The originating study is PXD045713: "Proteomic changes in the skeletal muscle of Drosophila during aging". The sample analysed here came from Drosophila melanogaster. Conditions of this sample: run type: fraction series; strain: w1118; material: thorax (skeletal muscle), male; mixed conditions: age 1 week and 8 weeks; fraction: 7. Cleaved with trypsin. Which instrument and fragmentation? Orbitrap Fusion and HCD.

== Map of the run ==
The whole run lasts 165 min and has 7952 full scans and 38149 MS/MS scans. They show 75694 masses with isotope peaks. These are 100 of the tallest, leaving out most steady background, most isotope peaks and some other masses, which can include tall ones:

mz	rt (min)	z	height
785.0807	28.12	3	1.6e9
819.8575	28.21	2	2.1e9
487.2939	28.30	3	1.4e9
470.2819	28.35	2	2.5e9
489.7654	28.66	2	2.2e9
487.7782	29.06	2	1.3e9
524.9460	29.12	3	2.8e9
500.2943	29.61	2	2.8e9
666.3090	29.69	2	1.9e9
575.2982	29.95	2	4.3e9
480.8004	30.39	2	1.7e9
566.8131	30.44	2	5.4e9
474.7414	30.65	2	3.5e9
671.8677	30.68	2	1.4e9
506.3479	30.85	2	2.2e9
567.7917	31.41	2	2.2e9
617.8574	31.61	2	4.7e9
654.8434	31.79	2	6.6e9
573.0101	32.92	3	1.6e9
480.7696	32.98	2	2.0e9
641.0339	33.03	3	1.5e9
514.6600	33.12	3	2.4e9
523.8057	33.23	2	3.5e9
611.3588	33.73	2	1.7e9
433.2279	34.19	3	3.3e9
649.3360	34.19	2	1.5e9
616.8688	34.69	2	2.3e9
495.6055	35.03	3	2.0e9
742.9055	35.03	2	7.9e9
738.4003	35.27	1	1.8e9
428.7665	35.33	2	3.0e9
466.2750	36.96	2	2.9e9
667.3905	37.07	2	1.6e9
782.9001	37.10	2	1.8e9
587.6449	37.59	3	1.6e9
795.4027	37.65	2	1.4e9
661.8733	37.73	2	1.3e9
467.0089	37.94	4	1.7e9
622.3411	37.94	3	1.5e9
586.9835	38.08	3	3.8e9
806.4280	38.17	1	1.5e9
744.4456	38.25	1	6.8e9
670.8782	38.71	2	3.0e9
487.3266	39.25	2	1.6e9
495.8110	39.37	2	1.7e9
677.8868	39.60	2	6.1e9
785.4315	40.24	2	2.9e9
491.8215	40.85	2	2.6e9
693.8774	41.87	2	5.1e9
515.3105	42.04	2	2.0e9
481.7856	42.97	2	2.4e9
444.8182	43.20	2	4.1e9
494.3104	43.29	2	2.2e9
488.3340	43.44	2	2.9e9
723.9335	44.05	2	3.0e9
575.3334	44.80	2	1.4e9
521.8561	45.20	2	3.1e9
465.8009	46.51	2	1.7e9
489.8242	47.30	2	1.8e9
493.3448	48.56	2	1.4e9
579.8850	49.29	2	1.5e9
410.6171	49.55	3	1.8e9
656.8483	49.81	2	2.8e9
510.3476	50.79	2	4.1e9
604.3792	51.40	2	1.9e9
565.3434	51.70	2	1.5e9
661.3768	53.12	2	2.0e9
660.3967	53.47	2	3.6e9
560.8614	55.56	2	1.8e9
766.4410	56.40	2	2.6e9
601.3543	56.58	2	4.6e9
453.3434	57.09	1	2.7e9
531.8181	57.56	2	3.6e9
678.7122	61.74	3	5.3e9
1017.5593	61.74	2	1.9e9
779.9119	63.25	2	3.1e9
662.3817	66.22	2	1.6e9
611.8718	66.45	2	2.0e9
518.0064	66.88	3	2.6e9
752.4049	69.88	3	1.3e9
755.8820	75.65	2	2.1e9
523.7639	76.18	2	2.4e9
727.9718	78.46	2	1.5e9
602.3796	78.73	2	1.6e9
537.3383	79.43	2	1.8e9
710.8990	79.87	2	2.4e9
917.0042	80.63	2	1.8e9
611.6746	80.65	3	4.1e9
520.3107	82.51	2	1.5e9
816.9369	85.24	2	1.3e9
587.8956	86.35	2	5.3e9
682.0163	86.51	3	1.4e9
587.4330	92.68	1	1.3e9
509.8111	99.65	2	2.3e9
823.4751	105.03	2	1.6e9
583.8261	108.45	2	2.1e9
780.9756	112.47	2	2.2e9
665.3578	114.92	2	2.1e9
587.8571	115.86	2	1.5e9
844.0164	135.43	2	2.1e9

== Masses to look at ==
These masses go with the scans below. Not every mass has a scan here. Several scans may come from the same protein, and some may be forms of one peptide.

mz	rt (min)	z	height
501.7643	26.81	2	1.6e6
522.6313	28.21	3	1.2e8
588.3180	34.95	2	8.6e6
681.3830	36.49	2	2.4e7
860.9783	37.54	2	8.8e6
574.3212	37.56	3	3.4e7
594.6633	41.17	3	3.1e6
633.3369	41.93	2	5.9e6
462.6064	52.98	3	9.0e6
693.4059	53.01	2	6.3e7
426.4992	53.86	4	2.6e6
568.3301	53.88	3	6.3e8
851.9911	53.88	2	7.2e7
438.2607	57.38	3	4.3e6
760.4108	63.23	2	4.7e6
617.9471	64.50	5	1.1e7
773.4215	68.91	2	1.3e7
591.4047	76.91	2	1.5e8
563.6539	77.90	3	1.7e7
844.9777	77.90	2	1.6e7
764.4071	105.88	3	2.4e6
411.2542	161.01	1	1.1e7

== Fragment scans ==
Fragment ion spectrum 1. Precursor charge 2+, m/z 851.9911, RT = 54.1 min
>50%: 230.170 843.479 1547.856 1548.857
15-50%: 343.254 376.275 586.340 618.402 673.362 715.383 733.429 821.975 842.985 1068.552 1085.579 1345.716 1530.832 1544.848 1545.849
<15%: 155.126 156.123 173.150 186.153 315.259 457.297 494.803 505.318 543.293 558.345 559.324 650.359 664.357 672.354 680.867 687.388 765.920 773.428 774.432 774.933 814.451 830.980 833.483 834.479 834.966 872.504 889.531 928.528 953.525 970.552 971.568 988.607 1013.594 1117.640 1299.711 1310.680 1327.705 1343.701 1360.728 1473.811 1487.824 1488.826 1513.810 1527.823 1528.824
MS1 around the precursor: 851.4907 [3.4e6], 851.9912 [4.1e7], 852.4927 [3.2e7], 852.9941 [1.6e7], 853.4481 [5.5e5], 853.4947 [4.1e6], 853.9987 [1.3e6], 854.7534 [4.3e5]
Assignments: y1+ = 376.28, y2+ = 505.32, y3+ = 618.40, y4+ = 733.43, y5+ = 889.53, y6+ = 988.61, y6++ = 494.80, y7+ = 1117.64, y7++ = 559.32, y9+ = 1360.73, y9++ = 680.87, b1+ = 343.25, b2+ = 457.30, b3+ = 586.34, b4+ = 715.38, b5+ = 814.45, b6+ = 970.55, b7+ = 1085.58, b7++ = 543.29, b9+ = 1327.71, b9++ = 664.36, y5-NH3+ = 872.50, y6-NH3+ = 971.57, y9-NH3+ = 1343.70, y9-NH3++ = 672.35, b6-NH3+ = 953.53, b7-NH3+ = 1068.55, b9-NH3+ = 1310.68, a1+ = 315.26, a3+ = 558.35, a4+ = 687.39, a9+ = 1299.71, p-H2O++ = 842.99, p-NH3++ = 843.48, cleaved tag = 230.17
Candidate: [+229.1629]-LNEEVRDLEK[+229.1629]
ID confidence: very high, 99%
Runners-up: -

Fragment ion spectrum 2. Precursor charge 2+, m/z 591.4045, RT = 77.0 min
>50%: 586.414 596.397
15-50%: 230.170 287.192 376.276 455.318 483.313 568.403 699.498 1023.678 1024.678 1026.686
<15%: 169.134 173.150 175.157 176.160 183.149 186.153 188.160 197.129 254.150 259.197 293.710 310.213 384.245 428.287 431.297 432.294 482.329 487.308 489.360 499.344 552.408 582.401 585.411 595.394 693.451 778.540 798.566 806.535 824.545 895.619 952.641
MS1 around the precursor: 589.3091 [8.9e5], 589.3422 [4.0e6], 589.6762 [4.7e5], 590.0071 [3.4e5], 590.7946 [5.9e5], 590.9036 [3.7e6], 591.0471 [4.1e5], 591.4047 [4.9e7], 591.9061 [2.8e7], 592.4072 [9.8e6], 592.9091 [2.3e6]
Assignments: y1+ = 376.28, y2+ = 489.36, y3+ = 586.41, y4+ = 699.50, y5+ = 798.57, y6+ = 895.62, b1+ = 287.19, b2+ = 384.25, b3+ = 483.31, b4+ = 596.40, b5+ = 693.45, b6+ = 806.54, y3-H2O+ = 568.40, a1+ = 259.20, a3+ = 455.32, a6+ = 778.54, p-H2O++ = 582.40, int(PV-CO) = 169.13, int(PV) = 197.13, int(PVL) = 310.21, cleaved tag = 230.17
Candidate: [+229.1629]-GPVLPIK[+229.1629]
ID confidence: very high, 99%
Runners-up: -

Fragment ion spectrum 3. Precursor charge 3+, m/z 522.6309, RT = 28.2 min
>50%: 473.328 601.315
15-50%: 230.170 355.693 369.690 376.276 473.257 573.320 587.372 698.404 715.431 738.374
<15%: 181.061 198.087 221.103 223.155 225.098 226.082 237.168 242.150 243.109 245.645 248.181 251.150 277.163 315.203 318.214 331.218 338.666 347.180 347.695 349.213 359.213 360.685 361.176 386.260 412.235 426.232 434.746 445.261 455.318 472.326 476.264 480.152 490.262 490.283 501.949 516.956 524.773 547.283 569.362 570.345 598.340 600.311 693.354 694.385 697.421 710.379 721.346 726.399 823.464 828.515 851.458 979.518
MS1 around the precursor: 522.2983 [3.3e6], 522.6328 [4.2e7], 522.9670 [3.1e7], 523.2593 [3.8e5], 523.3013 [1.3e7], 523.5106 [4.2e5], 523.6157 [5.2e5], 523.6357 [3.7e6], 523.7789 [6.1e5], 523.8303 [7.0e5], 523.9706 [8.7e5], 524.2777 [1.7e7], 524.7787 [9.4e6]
Assignments: y1+ = 376.28, y2+ = 473.33, y2++ = 237.17, y3+ = 587.37, y4+ = 715.43, y5+ = 828.52, b1+ = 359.21, b2+ = 473.26, b3+ = 601.32, b4+ = 738.37, b4++ = 369.69, b5+ = 851.46, b5++ = 426.23, b6+ = 979.52, b6++ = 490.26, b7++ = 547.28, y2-H2O+ = 455.32, y3-H2O+ = 569.36, y3-NH3+ = 570.35, y4-H2O+ = 697.42, y4-NH3+ = 698.40, b4-NH3+ = 721.35, b4-H2O++ = 360.69, b4-NH3++ = 361.18, a1+ = 331.22, a2+ = 445.26, a3+ = 573.32, a4+ = 710.38, a5+ = 823.46, p-NH3+++ = 516.96, int(HI-CO) = 223.16, int(IQ) = 242.15, int(NQ) = 243.11, int(HI) = 251.15, cleaved tag = 230.17
Candidate: [+229.1629]-ENQHIQNPK[+229.1629]
ID confidence: very high, 99%
Runners-up: -

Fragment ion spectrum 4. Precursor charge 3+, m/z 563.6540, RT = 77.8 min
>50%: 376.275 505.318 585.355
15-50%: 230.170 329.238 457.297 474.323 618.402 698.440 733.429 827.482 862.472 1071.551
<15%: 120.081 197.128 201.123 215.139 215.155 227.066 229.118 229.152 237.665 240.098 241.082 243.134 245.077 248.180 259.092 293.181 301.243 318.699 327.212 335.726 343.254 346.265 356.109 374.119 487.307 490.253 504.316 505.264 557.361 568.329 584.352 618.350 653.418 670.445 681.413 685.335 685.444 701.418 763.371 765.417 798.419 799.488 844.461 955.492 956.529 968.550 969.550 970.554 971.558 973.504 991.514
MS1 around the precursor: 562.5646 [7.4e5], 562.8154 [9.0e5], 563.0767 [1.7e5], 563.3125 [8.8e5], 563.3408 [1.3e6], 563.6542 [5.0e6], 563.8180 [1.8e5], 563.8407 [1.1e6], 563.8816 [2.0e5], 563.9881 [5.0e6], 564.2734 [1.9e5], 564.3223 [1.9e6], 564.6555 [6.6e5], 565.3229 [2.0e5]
Assignments: y1+ = 376.28, y2+ = 505.32, y3+ = 618.40, y4+ = 733.43, y5+ = 862.47, y6+ = 991.51, b1+ = 329.24, b2+ = 457.30, b3+ = 585.36, b4+ = 698.44, b5+ = 827.48, b6+ = 956.53, b7+ = 1071.55, y2-H2O+ = 487.31, y5-H2O+ = 844.46, y6-H2O+ = 973.50, b3-NH3+ = 568.33, b4-NH3+ = 681.41, a1+ = 301.24, a3+ = 557.36, a4+ = 670.45, a5+ = 799.49, int(DL-CO) = 201.12, int(IE-CO) = 215.14, int(ED-H2O) = 227.07, int(DL) = 229.12, int(EE-H2O) = 241.08, int(IE) = 243.13, int(ED) = 245.08, int(EE) = 259.09, int(EED-H2O) = 356.11, int(EED) = 374.12, cleaved tag = 230.17
Candidate: [+229.1629]-VQQIEEDLEK[+229.1629]
ID confidence: very high, 99%
Runners-up: -

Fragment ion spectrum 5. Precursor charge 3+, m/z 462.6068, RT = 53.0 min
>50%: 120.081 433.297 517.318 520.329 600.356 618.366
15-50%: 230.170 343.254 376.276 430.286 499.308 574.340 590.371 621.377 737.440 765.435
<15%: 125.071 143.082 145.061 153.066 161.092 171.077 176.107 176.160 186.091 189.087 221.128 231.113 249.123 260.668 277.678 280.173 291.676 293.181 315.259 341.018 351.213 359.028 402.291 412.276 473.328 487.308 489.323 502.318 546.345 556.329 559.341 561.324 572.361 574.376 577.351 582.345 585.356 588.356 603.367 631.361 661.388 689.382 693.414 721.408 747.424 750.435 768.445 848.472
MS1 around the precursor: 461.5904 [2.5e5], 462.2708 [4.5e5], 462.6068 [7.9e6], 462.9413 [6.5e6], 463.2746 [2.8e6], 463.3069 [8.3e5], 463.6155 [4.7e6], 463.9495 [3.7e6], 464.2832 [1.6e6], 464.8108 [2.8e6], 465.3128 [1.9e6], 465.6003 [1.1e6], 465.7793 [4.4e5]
Assignments: y1+ = 376.28, y2+ = 433.30, y3+ = 520.33, y3++ = 260.67, y4+ = 621.38, y5+ = 768.45, b1+ = 343.25, b2+ = 430.29, b3+ = 517.32, b4+ = 618.37, b5+ = 765.44, y3-H2O+ = 502.32, y4-H2O+ = 603.37, y5-H2O+ = 750.44, b2-H2O+ = 412.28, b3-H2O+ = 499.31, b4-H2O+ = 600.36, b5-H2O+ = 747.42, b6-H2O+ = 848.47, a1+ = 315.26, a2+ = 402.29, a3+ = 489.32, a4+ = 590.37, a5+ = 737.44, int(SG) = 145.06, int(ST-CO) = 161.09, int(ST-H2O) = 171.08, int(ST) = 189.09, int(TF-CO) = 221.13, int(TF-H2O) = 231.11, int(TF) = 249.12, immonium F = 120.08, cleaved tag = 230.17
Candidate: [+229.1629]-LSSTFTSGK[+229.1629]
ID confidence: very high, 99%
Runners-up: -

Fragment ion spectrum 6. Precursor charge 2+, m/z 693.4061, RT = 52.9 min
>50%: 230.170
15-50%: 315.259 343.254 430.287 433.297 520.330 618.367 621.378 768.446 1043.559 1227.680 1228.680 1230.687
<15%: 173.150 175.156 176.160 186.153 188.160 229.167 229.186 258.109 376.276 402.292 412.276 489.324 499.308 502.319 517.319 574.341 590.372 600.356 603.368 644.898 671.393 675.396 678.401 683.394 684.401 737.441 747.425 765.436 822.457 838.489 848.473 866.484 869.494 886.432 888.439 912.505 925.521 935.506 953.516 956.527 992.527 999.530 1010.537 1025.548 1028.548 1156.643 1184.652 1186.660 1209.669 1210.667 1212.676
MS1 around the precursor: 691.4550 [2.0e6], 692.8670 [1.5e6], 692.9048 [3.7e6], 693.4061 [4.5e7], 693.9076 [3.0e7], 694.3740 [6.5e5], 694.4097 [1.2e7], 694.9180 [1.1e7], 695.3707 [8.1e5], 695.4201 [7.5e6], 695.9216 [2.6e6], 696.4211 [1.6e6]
Same neutral mass as scan 5, at another charge and at about the same time. The peaks in common include that scan's b3+, b4+, b5+, y1+, y2+, y3+, y4+ and y5+.
Assignments: y1+ = 376.28, y2+ = 433.30, y3+ = 520.33, y4+ = 621.38, y5+ = 768.45, y6+ = 869.49, y7+ = 956.53, y8+ = 1043.56, b1+ = 343.25, b2+ = 430.29, b3+ = 517.32, b4+ = 618.37, b5+ = 765.44, b6+ = 866.48, b7+ = 953.52, b8+ = 1010.54, y3-H2O+ = 502.32, y4-H2O+ = 603.37, y8-H2O+ = 1025.55, b2-H2O+ = 412.28, b3-H2O+ = 499.31, b4-H2O+ = 600.36, b5-H2O+ = 747.43, b6-H2O+ = 848.47, b7-H2O+ = 935.51, b8-H2O+ = 992.53, a1+ = 315.26, a2+ = 402.29, a3+ = 489.32, a4+ = 590.37, a5+ = 737.44, a6+ = 838.49, a7+ = 925.52, p-H2O++ = 684.40, cleaved tag = 230.17
Candidate: [+229.1629]-LSSTFTSGK[+229.1629]
ID confidence: very high, 99%
Runners-up: -

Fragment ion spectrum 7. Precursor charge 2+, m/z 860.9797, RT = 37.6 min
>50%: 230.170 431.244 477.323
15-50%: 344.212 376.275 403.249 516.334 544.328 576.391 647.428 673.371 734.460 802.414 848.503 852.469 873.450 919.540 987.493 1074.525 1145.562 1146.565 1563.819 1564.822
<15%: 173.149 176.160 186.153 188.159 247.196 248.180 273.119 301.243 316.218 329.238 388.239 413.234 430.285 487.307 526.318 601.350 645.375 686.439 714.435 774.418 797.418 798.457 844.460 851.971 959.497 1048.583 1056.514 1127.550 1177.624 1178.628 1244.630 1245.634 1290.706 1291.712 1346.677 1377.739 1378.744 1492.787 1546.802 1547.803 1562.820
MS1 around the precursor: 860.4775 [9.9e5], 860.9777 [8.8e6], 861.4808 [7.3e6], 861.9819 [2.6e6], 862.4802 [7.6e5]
Assignments: y1+ = 376.28, y2+ = 477.32, y3+ = 576.39, y4+ = 647.43, y5+ = 734.46, y6+ = 848.50, y7+ = 919.54, y8+ = 1048.58, y9+ = 1177.62, y10+ = 1290.71, y11+ = 1377.74, b1+ = 344.21, b2+ = 431.24, b3+ = 544.33, b4+ = 673.37, b5+ = 802.41, b6+ = 873.45, b7+ = 987.49, b8+ = 1074.53, b9+ = 1145.56, b10+ = 1244.63, b2-H2O+ = 413.23, b3-H2O+ = 526.32, b8-H2O+ = 1056.51, b9-H2O+ = 1127.55, a1+ = 316.22, a2+ = 403.25, a3+ = 516.33, a4+ = 645.38, a5+ = 774.42, a7+ = 959.50, p-H2O++ = 851.97, p-NH3++ = 852.47, int(ANS) = 273.12, cleaved tag = 230.17, b9+ isotope = 1146.57, y9+ isotope = 1178.63, b10+ isotope = 1245.63, y10+ isotope = 1291.71, y11+ isotope = 1378.74
Candidate: [+229.1629]-NSIEEANSAVTK[+229.1629]
ID confidence: very high, 99%
Runners-up: -

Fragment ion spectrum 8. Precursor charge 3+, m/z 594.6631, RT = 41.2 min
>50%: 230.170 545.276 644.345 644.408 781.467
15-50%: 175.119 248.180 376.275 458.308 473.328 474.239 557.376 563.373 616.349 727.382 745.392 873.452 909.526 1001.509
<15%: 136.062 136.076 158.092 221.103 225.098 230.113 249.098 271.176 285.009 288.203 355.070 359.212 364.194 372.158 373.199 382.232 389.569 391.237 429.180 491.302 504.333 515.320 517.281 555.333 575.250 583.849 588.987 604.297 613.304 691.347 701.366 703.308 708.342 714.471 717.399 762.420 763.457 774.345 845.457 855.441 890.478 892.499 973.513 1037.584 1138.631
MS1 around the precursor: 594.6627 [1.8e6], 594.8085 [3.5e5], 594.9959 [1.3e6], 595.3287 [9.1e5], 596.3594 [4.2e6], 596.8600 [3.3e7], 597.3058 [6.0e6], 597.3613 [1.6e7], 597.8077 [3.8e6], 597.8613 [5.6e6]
Assignments: y1+ = 175.12, y2+ = 288.20, y4+ = 458.31, y5+ = 557.38, y6+ = 644.41, y7+ = 781.47, y7++ = 391.24, y8+ = 909.53, y9+ = 1037.58, y10+ = 1138.63, b1+ = 359.21, b2+ = 474.24, b3+ = 545.28, b4+ = 644.35, b5+ = 745.39, b6+ = 873.45, b7+ = 1001.51, b9++ = 613.30, b11++ = 691.35, y1-NH3+ = 158.09, y2-NH3+ = 271.18, y7-H2O+ = 763.46, y7-H2O++ = 382.23, y8-NH3+ = 892.50, b5-H2O+ = 727.38, b6-H2O+ = 855.44, b9-H2O++ = 604.30, a3+ = 517.28, a4+ = 616.35, a5+ = 717.40, a6+ = 845.46, a7+ = 973.51, p-NH3+++ = 588.99, int(HS) = 225.10, int(TQ) = 230.11, cleaved tag = 230.17
Candidate: [+229.1629]-EDAVTQQHSVGLLR
ID confidence: very high, 99%
Runners-up: -

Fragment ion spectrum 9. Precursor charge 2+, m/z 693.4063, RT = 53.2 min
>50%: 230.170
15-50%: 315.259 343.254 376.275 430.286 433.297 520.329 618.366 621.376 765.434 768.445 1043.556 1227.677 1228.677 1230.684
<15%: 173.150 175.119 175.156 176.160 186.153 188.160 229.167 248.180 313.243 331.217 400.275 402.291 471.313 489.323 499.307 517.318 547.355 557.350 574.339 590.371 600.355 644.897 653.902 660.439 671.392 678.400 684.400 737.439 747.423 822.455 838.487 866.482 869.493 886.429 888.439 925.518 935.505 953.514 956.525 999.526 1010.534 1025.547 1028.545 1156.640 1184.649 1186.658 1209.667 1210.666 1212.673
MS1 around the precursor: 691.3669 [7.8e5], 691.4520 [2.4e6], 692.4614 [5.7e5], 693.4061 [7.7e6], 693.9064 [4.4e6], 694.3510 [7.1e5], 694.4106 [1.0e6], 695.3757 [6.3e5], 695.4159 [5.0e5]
The same precursor as scan 6 and at about the same time. Shared peaks include that scan's y1+, y2+, y3+, y4+, y5+, y6+, y7+ and y8+.
Assignments: y1+ = 376.28, y2+ = 433.30, y3+ = 520.33, y4+ = 621.38, y5+ = 768.45, y6+ = 869.49, y7+ = 956.53, y8+ = 1043.56, b1+ = 343.25, b2+ = 430.29, b3+ = 517.32, b4+ = 618.37, b5+ = 765.43, b6+ = 866.48, b7+ = 953.51, b8+ = 1010.53, y8-H2O+ = 1025.55, b3-H2O+ = 499.31, b4-H2O+ = 600.36, b5-H2O+ = 747.42, b7-H2O+ = 935.51, a1+ = 315.26, a2+ = 402.29, a3+ = 489.32, a4+ = 590.37, a5+ = 737.44, a6+ = 838.49, a7+ = 925.52, p-H2O++ = 684.40, cleaved tag = 230.17
Candidate: [+229.1629]-LSSTFTSGK[+229.1629]
ID confidence: very high, 99%
Runners-up: -

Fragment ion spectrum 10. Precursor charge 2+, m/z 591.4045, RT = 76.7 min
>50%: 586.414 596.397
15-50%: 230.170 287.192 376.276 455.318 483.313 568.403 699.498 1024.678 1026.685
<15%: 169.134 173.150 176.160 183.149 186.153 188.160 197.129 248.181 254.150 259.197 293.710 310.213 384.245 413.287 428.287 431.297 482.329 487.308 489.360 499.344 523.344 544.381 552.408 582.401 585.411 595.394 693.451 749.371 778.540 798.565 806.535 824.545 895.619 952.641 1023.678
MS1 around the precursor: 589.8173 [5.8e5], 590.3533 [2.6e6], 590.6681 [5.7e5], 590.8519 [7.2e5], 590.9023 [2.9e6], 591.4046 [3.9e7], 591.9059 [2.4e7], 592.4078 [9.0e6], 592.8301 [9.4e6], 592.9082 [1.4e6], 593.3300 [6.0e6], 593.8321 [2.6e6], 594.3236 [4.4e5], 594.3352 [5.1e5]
The same precursor as scan 2 and at about the same time. The peaks in common include scan 2's b5+, b6+, y1+, y2+, y3+, y4+, y5+ and y6+.
Assignments: y1+ = 376.28, y2+ = 489.36, y3+ = 586.41, y4+ = 699.50, y5+ = 798.57, y6+ = 895.62, b1+ = 287.19, b2+ = 384.25, b3+ = 483.31, b4+ = 596.40, b5+ = 693.45, b6+ = 806.54, y3-H2O+ = 568.40, a1+ = 259.20, a3+ = 455.32, a6+ = 778.54, p-H2O++ = 582.40, int(PV-CO) = 169.13, int(PV) = 197.13, int(PVL) = 310.21, cleaved tag = 230.17
Candidate: [+229.1629]-GPVLPIK[+229.1629]
ID confidence: very high, 99%
Runners-up: -

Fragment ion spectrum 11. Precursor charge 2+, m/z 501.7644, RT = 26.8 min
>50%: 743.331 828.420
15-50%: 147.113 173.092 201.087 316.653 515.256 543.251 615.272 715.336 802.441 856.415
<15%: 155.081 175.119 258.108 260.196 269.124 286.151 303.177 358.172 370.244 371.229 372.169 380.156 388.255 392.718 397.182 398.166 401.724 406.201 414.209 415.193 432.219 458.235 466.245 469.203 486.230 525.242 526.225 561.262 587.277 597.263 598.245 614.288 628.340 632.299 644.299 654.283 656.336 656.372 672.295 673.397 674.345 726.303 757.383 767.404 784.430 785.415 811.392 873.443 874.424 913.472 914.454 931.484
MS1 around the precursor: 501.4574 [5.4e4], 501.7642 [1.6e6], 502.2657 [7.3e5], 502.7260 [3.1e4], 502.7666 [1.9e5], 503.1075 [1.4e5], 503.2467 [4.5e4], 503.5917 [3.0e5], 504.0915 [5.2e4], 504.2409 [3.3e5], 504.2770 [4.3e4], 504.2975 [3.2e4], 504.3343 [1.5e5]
Assignments: y1+ = 175.12, y6+ = 673.40, y7+ = 802.44, y7++ = 401.72, b2+ = 201.09, y6-NH3+ = 656.37, y7-H2O+ = 784.43, y7-NH3+ = 785.42, y7-H2O++ = 392.72, a2+ = 173.09
Candidate: [+42.0106]-SAENITGIR
ID confidence: low, 45%
Runners-up: -

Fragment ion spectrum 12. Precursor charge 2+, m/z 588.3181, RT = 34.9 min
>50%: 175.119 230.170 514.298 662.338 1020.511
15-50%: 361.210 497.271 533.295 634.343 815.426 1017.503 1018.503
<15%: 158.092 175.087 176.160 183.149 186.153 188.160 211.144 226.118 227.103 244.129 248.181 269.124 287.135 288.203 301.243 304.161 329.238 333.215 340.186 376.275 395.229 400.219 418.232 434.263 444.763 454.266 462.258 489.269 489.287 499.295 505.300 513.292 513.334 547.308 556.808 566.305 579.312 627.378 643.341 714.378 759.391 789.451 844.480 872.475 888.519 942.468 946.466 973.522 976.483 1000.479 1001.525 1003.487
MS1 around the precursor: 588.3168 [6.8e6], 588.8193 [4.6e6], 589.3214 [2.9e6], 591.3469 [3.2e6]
Assignments: y1+ = 175.12, y2+ = 304.16, y4+ = 514.30, y5+ = 643.34, y6+ = 714.38, y7+ = 815.43, b1+ = 361.21, b2+ = 462.26, b3+ = 533.30, b4+ = 662.34, b5+ = 759.39, b6+ = 872.48, b7+ = 1001.53, y1-NH3+ = 158.09, y2-NH3+ = 287.14, y3-NH3+ = 400.22, y4-NH3+ = 497.27, a1+ = 333.22, a2+ = 434.26, a3+ = 505.30, a4+ = 634.34, a6+ = 844.48, a7+ = 973.52, p-H2O++ = 579.31, int(PI-CO) = 183.15, int(PI) = 211.14, int(EP) = 227.10, int(EPI) = 340.19, cleaved tag = 230.17
Candidate: [+229.1629]-MTAEPIER
ID confidence: very high, 99%
Runners-up: -

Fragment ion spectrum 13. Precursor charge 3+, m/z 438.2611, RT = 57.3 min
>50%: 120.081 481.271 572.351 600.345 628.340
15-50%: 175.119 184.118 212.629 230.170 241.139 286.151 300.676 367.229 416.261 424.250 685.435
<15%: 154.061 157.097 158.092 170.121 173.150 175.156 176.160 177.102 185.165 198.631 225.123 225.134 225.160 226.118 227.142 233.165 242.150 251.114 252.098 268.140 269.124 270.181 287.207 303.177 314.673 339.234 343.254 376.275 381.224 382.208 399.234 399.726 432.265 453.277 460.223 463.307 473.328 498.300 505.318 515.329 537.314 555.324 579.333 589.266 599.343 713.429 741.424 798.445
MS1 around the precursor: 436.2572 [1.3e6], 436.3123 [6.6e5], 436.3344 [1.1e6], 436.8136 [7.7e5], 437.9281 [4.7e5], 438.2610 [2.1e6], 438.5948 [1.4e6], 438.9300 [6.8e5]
Assignments: y1+ = 175.12, y2+ = 303.18, y3+ = 416.26, y4+ = 515.33, y5+ = 572.35, y6+ = 685.44, b1+ = 367.23, b1++ = 184.12, b2+ = 424.25, b2++ = 212.63, b3+ = 481.27, b3++ = 241.14, b4+ = 628.34, b4++ = 314.67, b5+ = 741.42, b6+ = 798.45, b6++ = 399.73, y1-NH3+ = 158.09, y2-NH3+ = 286.15, y3-NH3+ = 399.23, y4-NH3+ = 498.30, y5-NH3+ = 555.32, a1+ = 339.23, a3+ = 453.28, a4+ = 600.35, a5+ = 713.43, int(GV) = 157.10, int(LQ) = 242.15, int(LGV) = 270.18, immonium F = 120.08, cleaved tag = 230.17
Candidate: [+229.1629]-HGGFLGVLQR
ID confidence: very high, 99%
Runners-up: -

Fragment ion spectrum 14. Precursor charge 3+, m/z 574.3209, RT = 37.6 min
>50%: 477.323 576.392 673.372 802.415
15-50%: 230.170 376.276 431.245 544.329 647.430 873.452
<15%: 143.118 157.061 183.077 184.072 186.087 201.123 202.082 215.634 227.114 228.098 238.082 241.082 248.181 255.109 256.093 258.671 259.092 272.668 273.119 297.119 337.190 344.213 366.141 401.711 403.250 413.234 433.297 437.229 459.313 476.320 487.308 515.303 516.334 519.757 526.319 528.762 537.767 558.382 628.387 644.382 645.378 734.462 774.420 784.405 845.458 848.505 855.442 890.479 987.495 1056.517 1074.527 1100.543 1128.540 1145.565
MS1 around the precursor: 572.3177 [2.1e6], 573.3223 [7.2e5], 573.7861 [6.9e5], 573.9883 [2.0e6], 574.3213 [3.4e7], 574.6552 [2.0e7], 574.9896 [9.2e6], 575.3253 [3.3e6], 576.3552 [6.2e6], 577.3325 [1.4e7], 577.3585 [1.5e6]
The same neutral mass as scan 7, in a different charge state and at about the same time. The peaks in common include that scan's b8+, b9+, y1+, y2+, y3+, y4+, y5+ and y6+.
Assignments: y1+ = 376.28, y2+ = 477.32, y3+ = 576.39, y4+ = 647.43, y5+ = 734.46, y6+ = 848.51, b1+ = 344.21, b2+ = 431.25, b3+ = 544.33, b4+ = 673.37, b5+ = 802.42, b6+ = 873.45, b7+ = 987.50, b8+ = 1074.53, b9+ = 1145.57, y2-H2O+ = 459.31, y3-H2O+ = 558.38, b2-H2O+ = 413.23, b3-H2O+ = 526.32, b5-H2O+ = 784.41, b6-H2O+ = 855.44, b8-H2O+ = 1056.52, b9-NH3+ = 1128.54, a2+ = 403.25, a3+ = 516.33, a4+ = 645.38, a5+ = 774.42, a6+ = 845.46, int(NS-H2O) = 184.07, int(AN) = 186.09, int(SI) = 201.12, int(NS) = 202.08, int(EE-H2O) = 241.08, int(ANS-H2O) = 255.11, int(EE) = 259.09, int(ANS) = 273.12, cleaved tag = 230.17
Candidate: [+229.1629]-NSIEEANSAVTK[+229.1629]
ID confidence: very high, 99%
Runners-up: -

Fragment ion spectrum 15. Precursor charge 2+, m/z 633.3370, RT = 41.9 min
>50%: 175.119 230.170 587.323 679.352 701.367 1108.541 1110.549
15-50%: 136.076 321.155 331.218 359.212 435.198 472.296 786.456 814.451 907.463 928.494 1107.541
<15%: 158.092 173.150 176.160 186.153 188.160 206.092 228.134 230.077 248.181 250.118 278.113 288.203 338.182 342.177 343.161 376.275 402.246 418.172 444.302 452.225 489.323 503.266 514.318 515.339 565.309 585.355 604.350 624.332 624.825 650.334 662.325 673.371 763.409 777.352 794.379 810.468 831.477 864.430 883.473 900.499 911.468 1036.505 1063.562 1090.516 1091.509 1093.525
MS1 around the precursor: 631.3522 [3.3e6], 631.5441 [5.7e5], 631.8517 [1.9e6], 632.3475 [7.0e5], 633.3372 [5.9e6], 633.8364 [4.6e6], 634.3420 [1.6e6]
Assignments: y1+ = 175.12, y2+ = 338.18, y3+ = 452.23, y4+ = 565.31, y5+ = 679.35, y6+ = 794.38, y7+ = 907.46, b1+ = 359.21, b2+ = 472.30, b3+ = 587.32, b4+ = 701.37, b5+ = 814.45, b6+ = 928.49, y1-NH3+ = 158.09, y2-NH3+ = 321.16, y3-NH3+ = 435.20, y5-NH3+ = 662.33, y6-NH3+ = 777.35, b6-NH3+ = 911.47, a1+ = 331.22, a2+ = 444.30, a4+ = 673.37, a5+ = 786.46, a6+ = 900.50, p-H2O++ = 624.33, p-NH3++ = 624.83, int(NL) = 228.13, int(DN) = 230.08, int(NY-CO) = 250.12, int(NY) = 278.11, int(NLN) = 342.18, int(LDN) = 343.16, immonium Y = 136.08, cleaved tag = 230.17
Candidate: [+229.1629]-ELDNLNYR
ID confidence: very high, 99%
Runners-up: -

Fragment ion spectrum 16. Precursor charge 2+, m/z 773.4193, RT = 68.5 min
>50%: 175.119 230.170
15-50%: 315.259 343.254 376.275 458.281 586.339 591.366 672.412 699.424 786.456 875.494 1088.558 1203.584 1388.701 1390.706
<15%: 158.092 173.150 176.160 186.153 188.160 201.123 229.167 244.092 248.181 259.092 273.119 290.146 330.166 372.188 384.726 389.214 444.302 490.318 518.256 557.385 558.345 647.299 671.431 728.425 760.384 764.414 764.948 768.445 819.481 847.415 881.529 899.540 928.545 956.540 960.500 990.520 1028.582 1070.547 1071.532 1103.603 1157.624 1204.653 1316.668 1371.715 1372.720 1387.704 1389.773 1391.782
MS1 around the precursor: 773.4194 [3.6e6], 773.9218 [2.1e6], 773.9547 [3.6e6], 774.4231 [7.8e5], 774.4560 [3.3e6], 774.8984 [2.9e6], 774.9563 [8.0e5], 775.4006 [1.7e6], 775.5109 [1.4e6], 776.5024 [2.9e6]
Assignments: y1+ = 175.12, y2+ = 290.15, y3+ = 389.21, y4+ = 518.26, y5+ = 647.30, y6+ = 760.38, y7+ = 847.42, y8+ = 960.50, y9+ = 1088.56, y10+ = 1203.58, b1+ = 343.25, b2+ = 458.28, b3+ = 586.34, b4+ = 699.42, b5+ = 786.46, b6+ = 899.54, b7+ = 1028.58, b8+ = 1157.62, b10+ = 1371.72, y1-NH3+ = 158.09, y2-NH3+ = 273.12, y3-NH3+ = 372.19, y9-H2O+ = 1070.55, y9-NH3+ = 1071.53, b5-H2O+ = 768.45, b6-H2O+ = 881.53, a1+ = 315.26, a3+ = 558.35, a4+ = 671.43, p-H2O++ = 764.41, int(IS) = 201.12, int(DQ) = 244.09, int(EE) = 259.09, int(SIE) = 330.17, cleaved tag = 230.17, b10+ isotope = 1372.72
Candidate: [+229.1629]-IDQISIEEVDR
ID confidence: very high, 99%
Runners-up: -
Further peaks fit a co-eluting peptide: [+229.1629]-LTLDFHTNK[+229.1629] (2+, m/z 773.95): y1+ = 376.28, b2+ = 444.30, y2+ = 490.32, b3+ = 557.39, y3+ = 591.37, b4+ = 672.41, y4+ = 728.43, b5+ = 819.48, y5+ = 875.49, b6+ = 956.54, y6+ = 990.52, y7+ = 1103.60, y8+ = 1204.65

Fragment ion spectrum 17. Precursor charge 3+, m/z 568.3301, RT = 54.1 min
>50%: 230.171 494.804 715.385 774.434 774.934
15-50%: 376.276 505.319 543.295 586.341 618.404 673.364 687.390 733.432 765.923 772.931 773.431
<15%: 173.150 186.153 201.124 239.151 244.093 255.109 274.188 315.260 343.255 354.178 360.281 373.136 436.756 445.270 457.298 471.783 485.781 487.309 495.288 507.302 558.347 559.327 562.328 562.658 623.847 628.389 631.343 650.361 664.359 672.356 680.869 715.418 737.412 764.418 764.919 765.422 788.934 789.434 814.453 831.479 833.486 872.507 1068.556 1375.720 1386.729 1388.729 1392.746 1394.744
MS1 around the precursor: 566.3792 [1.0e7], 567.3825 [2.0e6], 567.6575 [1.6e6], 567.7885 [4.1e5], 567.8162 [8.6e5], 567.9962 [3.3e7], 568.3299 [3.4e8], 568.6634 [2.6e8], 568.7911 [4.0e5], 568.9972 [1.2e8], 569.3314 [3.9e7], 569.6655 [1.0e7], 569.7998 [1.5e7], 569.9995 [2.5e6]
The same neutral mass as scan 1, at another charge and at about the same time. The peaks in common include scan 1's b9++, y1+, y2+, y3+, y4+, y6++, y7++ and y9++.
Assignments: y1+ = 376.28, y2+ = 505.32, y3+ = 618.40, y4+ = 733.43, y5++ = 445.27, y6++ = 494.80, y7++ = 559.33, y8++ = 623.85, y9++ = 680.87, b1+ = 343.26, b2+ = 457.30, b3+ = 586.34, b4+ = 715.39, b5+ = 814.45, b6++ = 485.78, b7++ = 543.30, b9++ = 664.36, y2-H2O+ = 487.31, y4-H2O+ = 715.42, y5-NH3+ = 872.51, y5-NH3++ = 436.76, y9-NH3++ = 672.36, b7-NH3+ = 1068.56, a1+ = 315.26, a3+ = 558.35, a4+ = 687.39, p-H2O+++ = 562.33, p-NH3+++ = 562.66, int(NE) = 244.09, int(NEE) = 373.14, cleaved tag = 230.17
Candidate: [+229.1629]-LNEEVRDLEK[+229.1629]
ID confidence: very high, 99%
Runners-up: -

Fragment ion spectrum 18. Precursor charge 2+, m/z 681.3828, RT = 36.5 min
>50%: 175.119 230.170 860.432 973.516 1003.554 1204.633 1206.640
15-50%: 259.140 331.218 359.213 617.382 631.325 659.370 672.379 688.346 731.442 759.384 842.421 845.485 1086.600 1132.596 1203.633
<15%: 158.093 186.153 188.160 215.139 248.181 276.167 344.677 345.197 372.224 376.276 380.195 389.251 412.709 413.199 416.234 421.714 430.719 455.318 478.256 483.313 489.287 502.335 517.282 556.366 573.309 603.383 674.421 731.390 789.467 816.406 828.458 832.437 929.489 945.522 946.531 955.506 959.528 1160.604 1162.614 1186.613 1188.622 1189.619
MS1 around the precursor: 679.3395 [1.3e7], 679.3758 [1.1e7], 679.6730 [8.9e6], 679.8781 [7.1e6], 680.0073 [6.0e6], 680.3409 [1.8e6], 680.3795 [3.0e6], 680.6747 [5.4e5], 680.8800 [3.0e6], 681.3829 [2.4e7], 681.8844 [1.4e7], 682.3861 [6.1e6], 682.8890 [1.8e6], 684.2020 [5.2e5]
Assignments: y1+ = 175.12, y2+ = 276.17, y3+ = 389.25, y4+ = 502.34, y5+ = 603.38, y6+ = 674.42, y7+ = 731.44, y8+ = 845.49, y9+ = 946.53, y10+ = 1003.55, b1+ = 359.21, b2+ = 416.23, b3+ = 517.28, b4+ = 631.33, b5+ = 688.35, b6+ = 759.38, b7+ = 860.43, b8+ = 973.52, b9+ = 1086.60, y1-NH3+ = 158.09, y2-NH3+ = 259.14, y3-NH3+ = 372.22, y8-NH3+ = 828.46, b7-H2O+ = 842.42, b8-H2O+ = 955.51, a1+ = 331.22, a3+ = 489.29, a6+ = 731.39, a7+ = 832.44, a8+ = 945.52, p-H2O++ = 672.38, int(TL) = 215.14, cleaved tag = 230.17
Candidate: [+229.1629]-EGTNGATLITR
ID confidence: very high, 99%
Runners-up: -

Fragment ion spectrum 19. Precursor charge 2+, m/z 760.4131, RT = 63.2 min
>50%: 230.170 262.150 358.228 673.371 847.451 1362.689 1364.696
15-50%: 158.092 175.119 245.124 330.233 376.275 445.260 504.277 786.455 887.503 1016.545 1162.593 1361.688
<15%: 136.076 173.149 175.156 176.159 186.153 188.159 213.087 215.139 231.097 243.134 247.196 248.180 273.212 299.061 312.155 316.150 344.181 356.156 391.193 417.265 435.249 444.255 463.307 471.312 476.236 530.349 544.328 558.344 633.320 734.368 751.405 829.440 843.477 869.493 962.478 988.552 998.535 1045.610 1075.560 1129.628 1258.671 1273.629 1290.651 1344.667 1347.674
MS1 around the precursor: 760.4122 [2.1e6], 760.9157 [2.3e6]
Assignments: y1+ = 175.12, y2+ = 262.15, y3+ = 391.19, y4+ = 504.28, y5+ = 633.32, y6+ = 734.37, y7+ = 847.45, y8+ = 962.48, y9+ = 1075.56, y10+ = 1162.59, b1+ = 358.23, b2+ = 445.26, b3+ = 558.34, b4+ = 673.37, b5+ = 786.46, b6+ = 887.50, b7+ = 1016.55, b8+ = 1129.63, b9+ = 1258.67, y1-NH3+ = 158.09, y2-NH3+ = 245.12, y7-H2O+ = 829.44, b6-H2O+ = 869.49, b7-H2O+ = 998.54, a1+ = 330.23, a2+ = 417.27, a3+ = 530.35, a7+ = 988.55, p-H2O++ = 751.41, int(TE-H2O) = 213.09, int(LT) = 215.14, int(TE) = 231.10, int(EL) = 243.13, int(SLD) = 316.15, int(LTE) = 344.18, cleaved tag = 230.17
Candidate: [+229.1629]-QSLDLTELESR
ID confidence: very high, 99%
Runners-up: -

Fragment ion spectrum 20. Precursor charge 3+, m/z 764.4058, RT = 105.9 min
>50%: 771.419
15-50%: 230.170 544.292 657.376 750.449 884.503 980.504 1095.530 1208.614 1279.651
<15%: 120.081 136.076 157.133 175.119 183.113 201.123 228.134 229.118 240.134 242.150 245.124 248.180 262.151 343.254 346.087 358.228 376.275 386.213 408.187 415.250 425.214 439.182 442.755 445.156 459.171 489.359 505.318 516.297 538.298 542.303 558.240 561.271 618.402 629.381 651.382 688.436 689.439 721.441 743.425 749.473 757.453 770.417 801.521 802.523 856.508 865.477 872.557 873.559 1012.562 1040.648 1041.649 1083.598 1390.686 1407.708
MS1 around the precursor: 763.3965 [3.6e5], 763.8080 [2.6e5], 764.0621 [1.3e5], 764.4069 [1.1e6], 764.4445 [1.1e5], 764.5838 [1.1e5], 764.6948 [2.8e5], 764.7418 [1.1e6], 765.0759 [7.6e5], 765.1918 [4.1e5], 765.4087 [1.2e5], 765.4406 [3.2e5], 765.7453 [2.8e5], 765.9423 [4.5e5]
Assignments: y1+ = 175.12, y2+ = 262.15, y3+ = 425.21, y4+ = 538.30, y5+ = 651.38, y6+ = 750.45, y7+ = 865.48, y8+ = 980.50, y9+ = 1095.53, y10+ = 1208.61, y11+ = 1279.65, y12+ = 1407.71, b1+ = 358.23, b2+ = 415.25, b3+ = 544.29, b4+ = 657.38, b5+ = 771.42, b6+ = 884.50, b7+ = 1012.56, b8+ = 1083.60, y2-NH3+ = 245.12, y3-NH3+ = 408.19, y12-NH3+ = 1390.69, a3+ = 516.30, a4+ = 629.38, a5+ = 743.43, a6+ = 856.51, int(ID-CO) = 201.12, int(LN) = 228.13, int(ID) = 229.12, int(IQ) = 242.15, int(DDD) = 346.09, int(DDDV) = 445.16, int(IDDD) = 459.17, immonium Y = 136.08, cleaved tag = 230.17
Candidate: [+229.1629]-QGELNIQAIDDDVIIYSR
ID confidence: very high, 99%
Runners-up: -

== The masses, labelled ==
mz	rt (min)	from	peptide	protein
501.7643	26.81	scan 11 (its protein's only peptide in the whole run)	[+42.0106]-SAENITGIR (only a guess)	gzl, if the peptide is right (rests on one peptide)
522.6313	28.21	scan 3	[+229.1629]-ENQHIQNPK[+229.1629]	Gpat4
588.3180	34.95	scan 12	[+229.1629]-MTAEPIER	Cyp6a21
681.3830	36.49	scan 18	[+229.1629]-EGTNGATLITR	Gpat4
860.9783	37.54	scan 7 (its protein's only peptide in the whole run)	[+229.1629]-NSIEEANSAVTK[+229.1629]	Gycalpha99B (rests on one peptide)
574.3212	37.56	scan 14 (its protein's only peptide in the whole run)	[+229.1629]-NSIEEANSAVTK[+229.1629]	Gycalpha99B (rests on one peptide)
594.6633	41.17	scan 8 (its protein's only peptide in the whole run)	[+229.1629]-EDAVTQQHSVGLLR	Wing blister, isoform B (Q8IP51) (rests on one peptide)
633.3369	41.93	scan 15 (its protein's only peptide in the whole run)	[+229.1629]-ELDNLNYR	Tao (rests on one peptide)
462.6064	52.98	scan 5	[+229.1629]-LSSTFTSGK[+229.1629]	Cyp6a21 (or a close relative)
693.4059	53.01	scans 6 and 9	[+229.1629]-LSSTFTSGK[+229.1629]	Cyp6a21 (or a close relative)
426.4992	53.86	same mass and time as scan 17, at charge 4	[+229.1629]-LNEEVRDLEK[+229.1629]	Tm2 (or a close relative)
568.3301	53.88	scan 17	[+229.1629]-LNEEVRDLEK[+229.1629]	Tm2 (or a close relative)
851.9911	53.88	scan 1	[+229.1629]-LNEEVRDLEK[+229.1629]	Tm2 (or a close relative)
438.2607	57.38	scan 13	[+229.1629]-HGGFLGVLQR	Gpat4
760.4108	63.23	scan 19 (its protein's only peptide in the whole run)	[+229.1629]-QSLDLTELESR	Mical (rests on one peptide)
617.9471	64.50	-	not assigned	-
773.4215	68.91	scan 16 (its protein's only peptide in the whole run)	[+229.1629]-IDQISIEEVDR	AT06125p (Q9VDV2) (rests on one peptide)
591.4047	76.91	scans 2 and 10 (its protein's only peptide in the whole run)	[+229.1629]-GPVLPIK[+229.1629]	RpL13 (rests on one peptide)
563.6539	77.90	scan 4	[+229.1629]-VQQIEEDLEK[+229.1629]	Tm2 (or a close relative)
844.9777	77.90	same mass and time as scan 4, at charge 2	[+229.1629]-VQQIEEDLEK[+229.1629]	Tm2 (or a close relative)
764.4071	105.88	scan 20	[+229.1629]-QGELNIQAIDDDVIIYSR	Mal-A1
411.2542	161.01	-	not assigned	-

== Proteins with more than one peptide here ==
- Scans 1, 4 and 17: 2 peptides of Isoform Embryonic of Tropomyosin-2 (Tm2, P09491-2). These scans cover residues 39-48 and 92-101 of its 284 residues. Each could also come from a close relative.
- Scans 3, 13 and 18: 3 peptides of Glycerol-3-phosphate acyltransferase 4, isoform D (Gpat4, A0A0B4LGJ9). These scans cover residues 57-65, 82-92 and 356-365 of its 537 residues.
- Scans 5, 6, 9 and 12: 2 peptides of Probable cytochrome P450 6a21 (Cyp6a21, Q9V774). These scans cover residues 135-143 and 240-247 of its 504 residues. 1 of the peptides could also come from a close relative.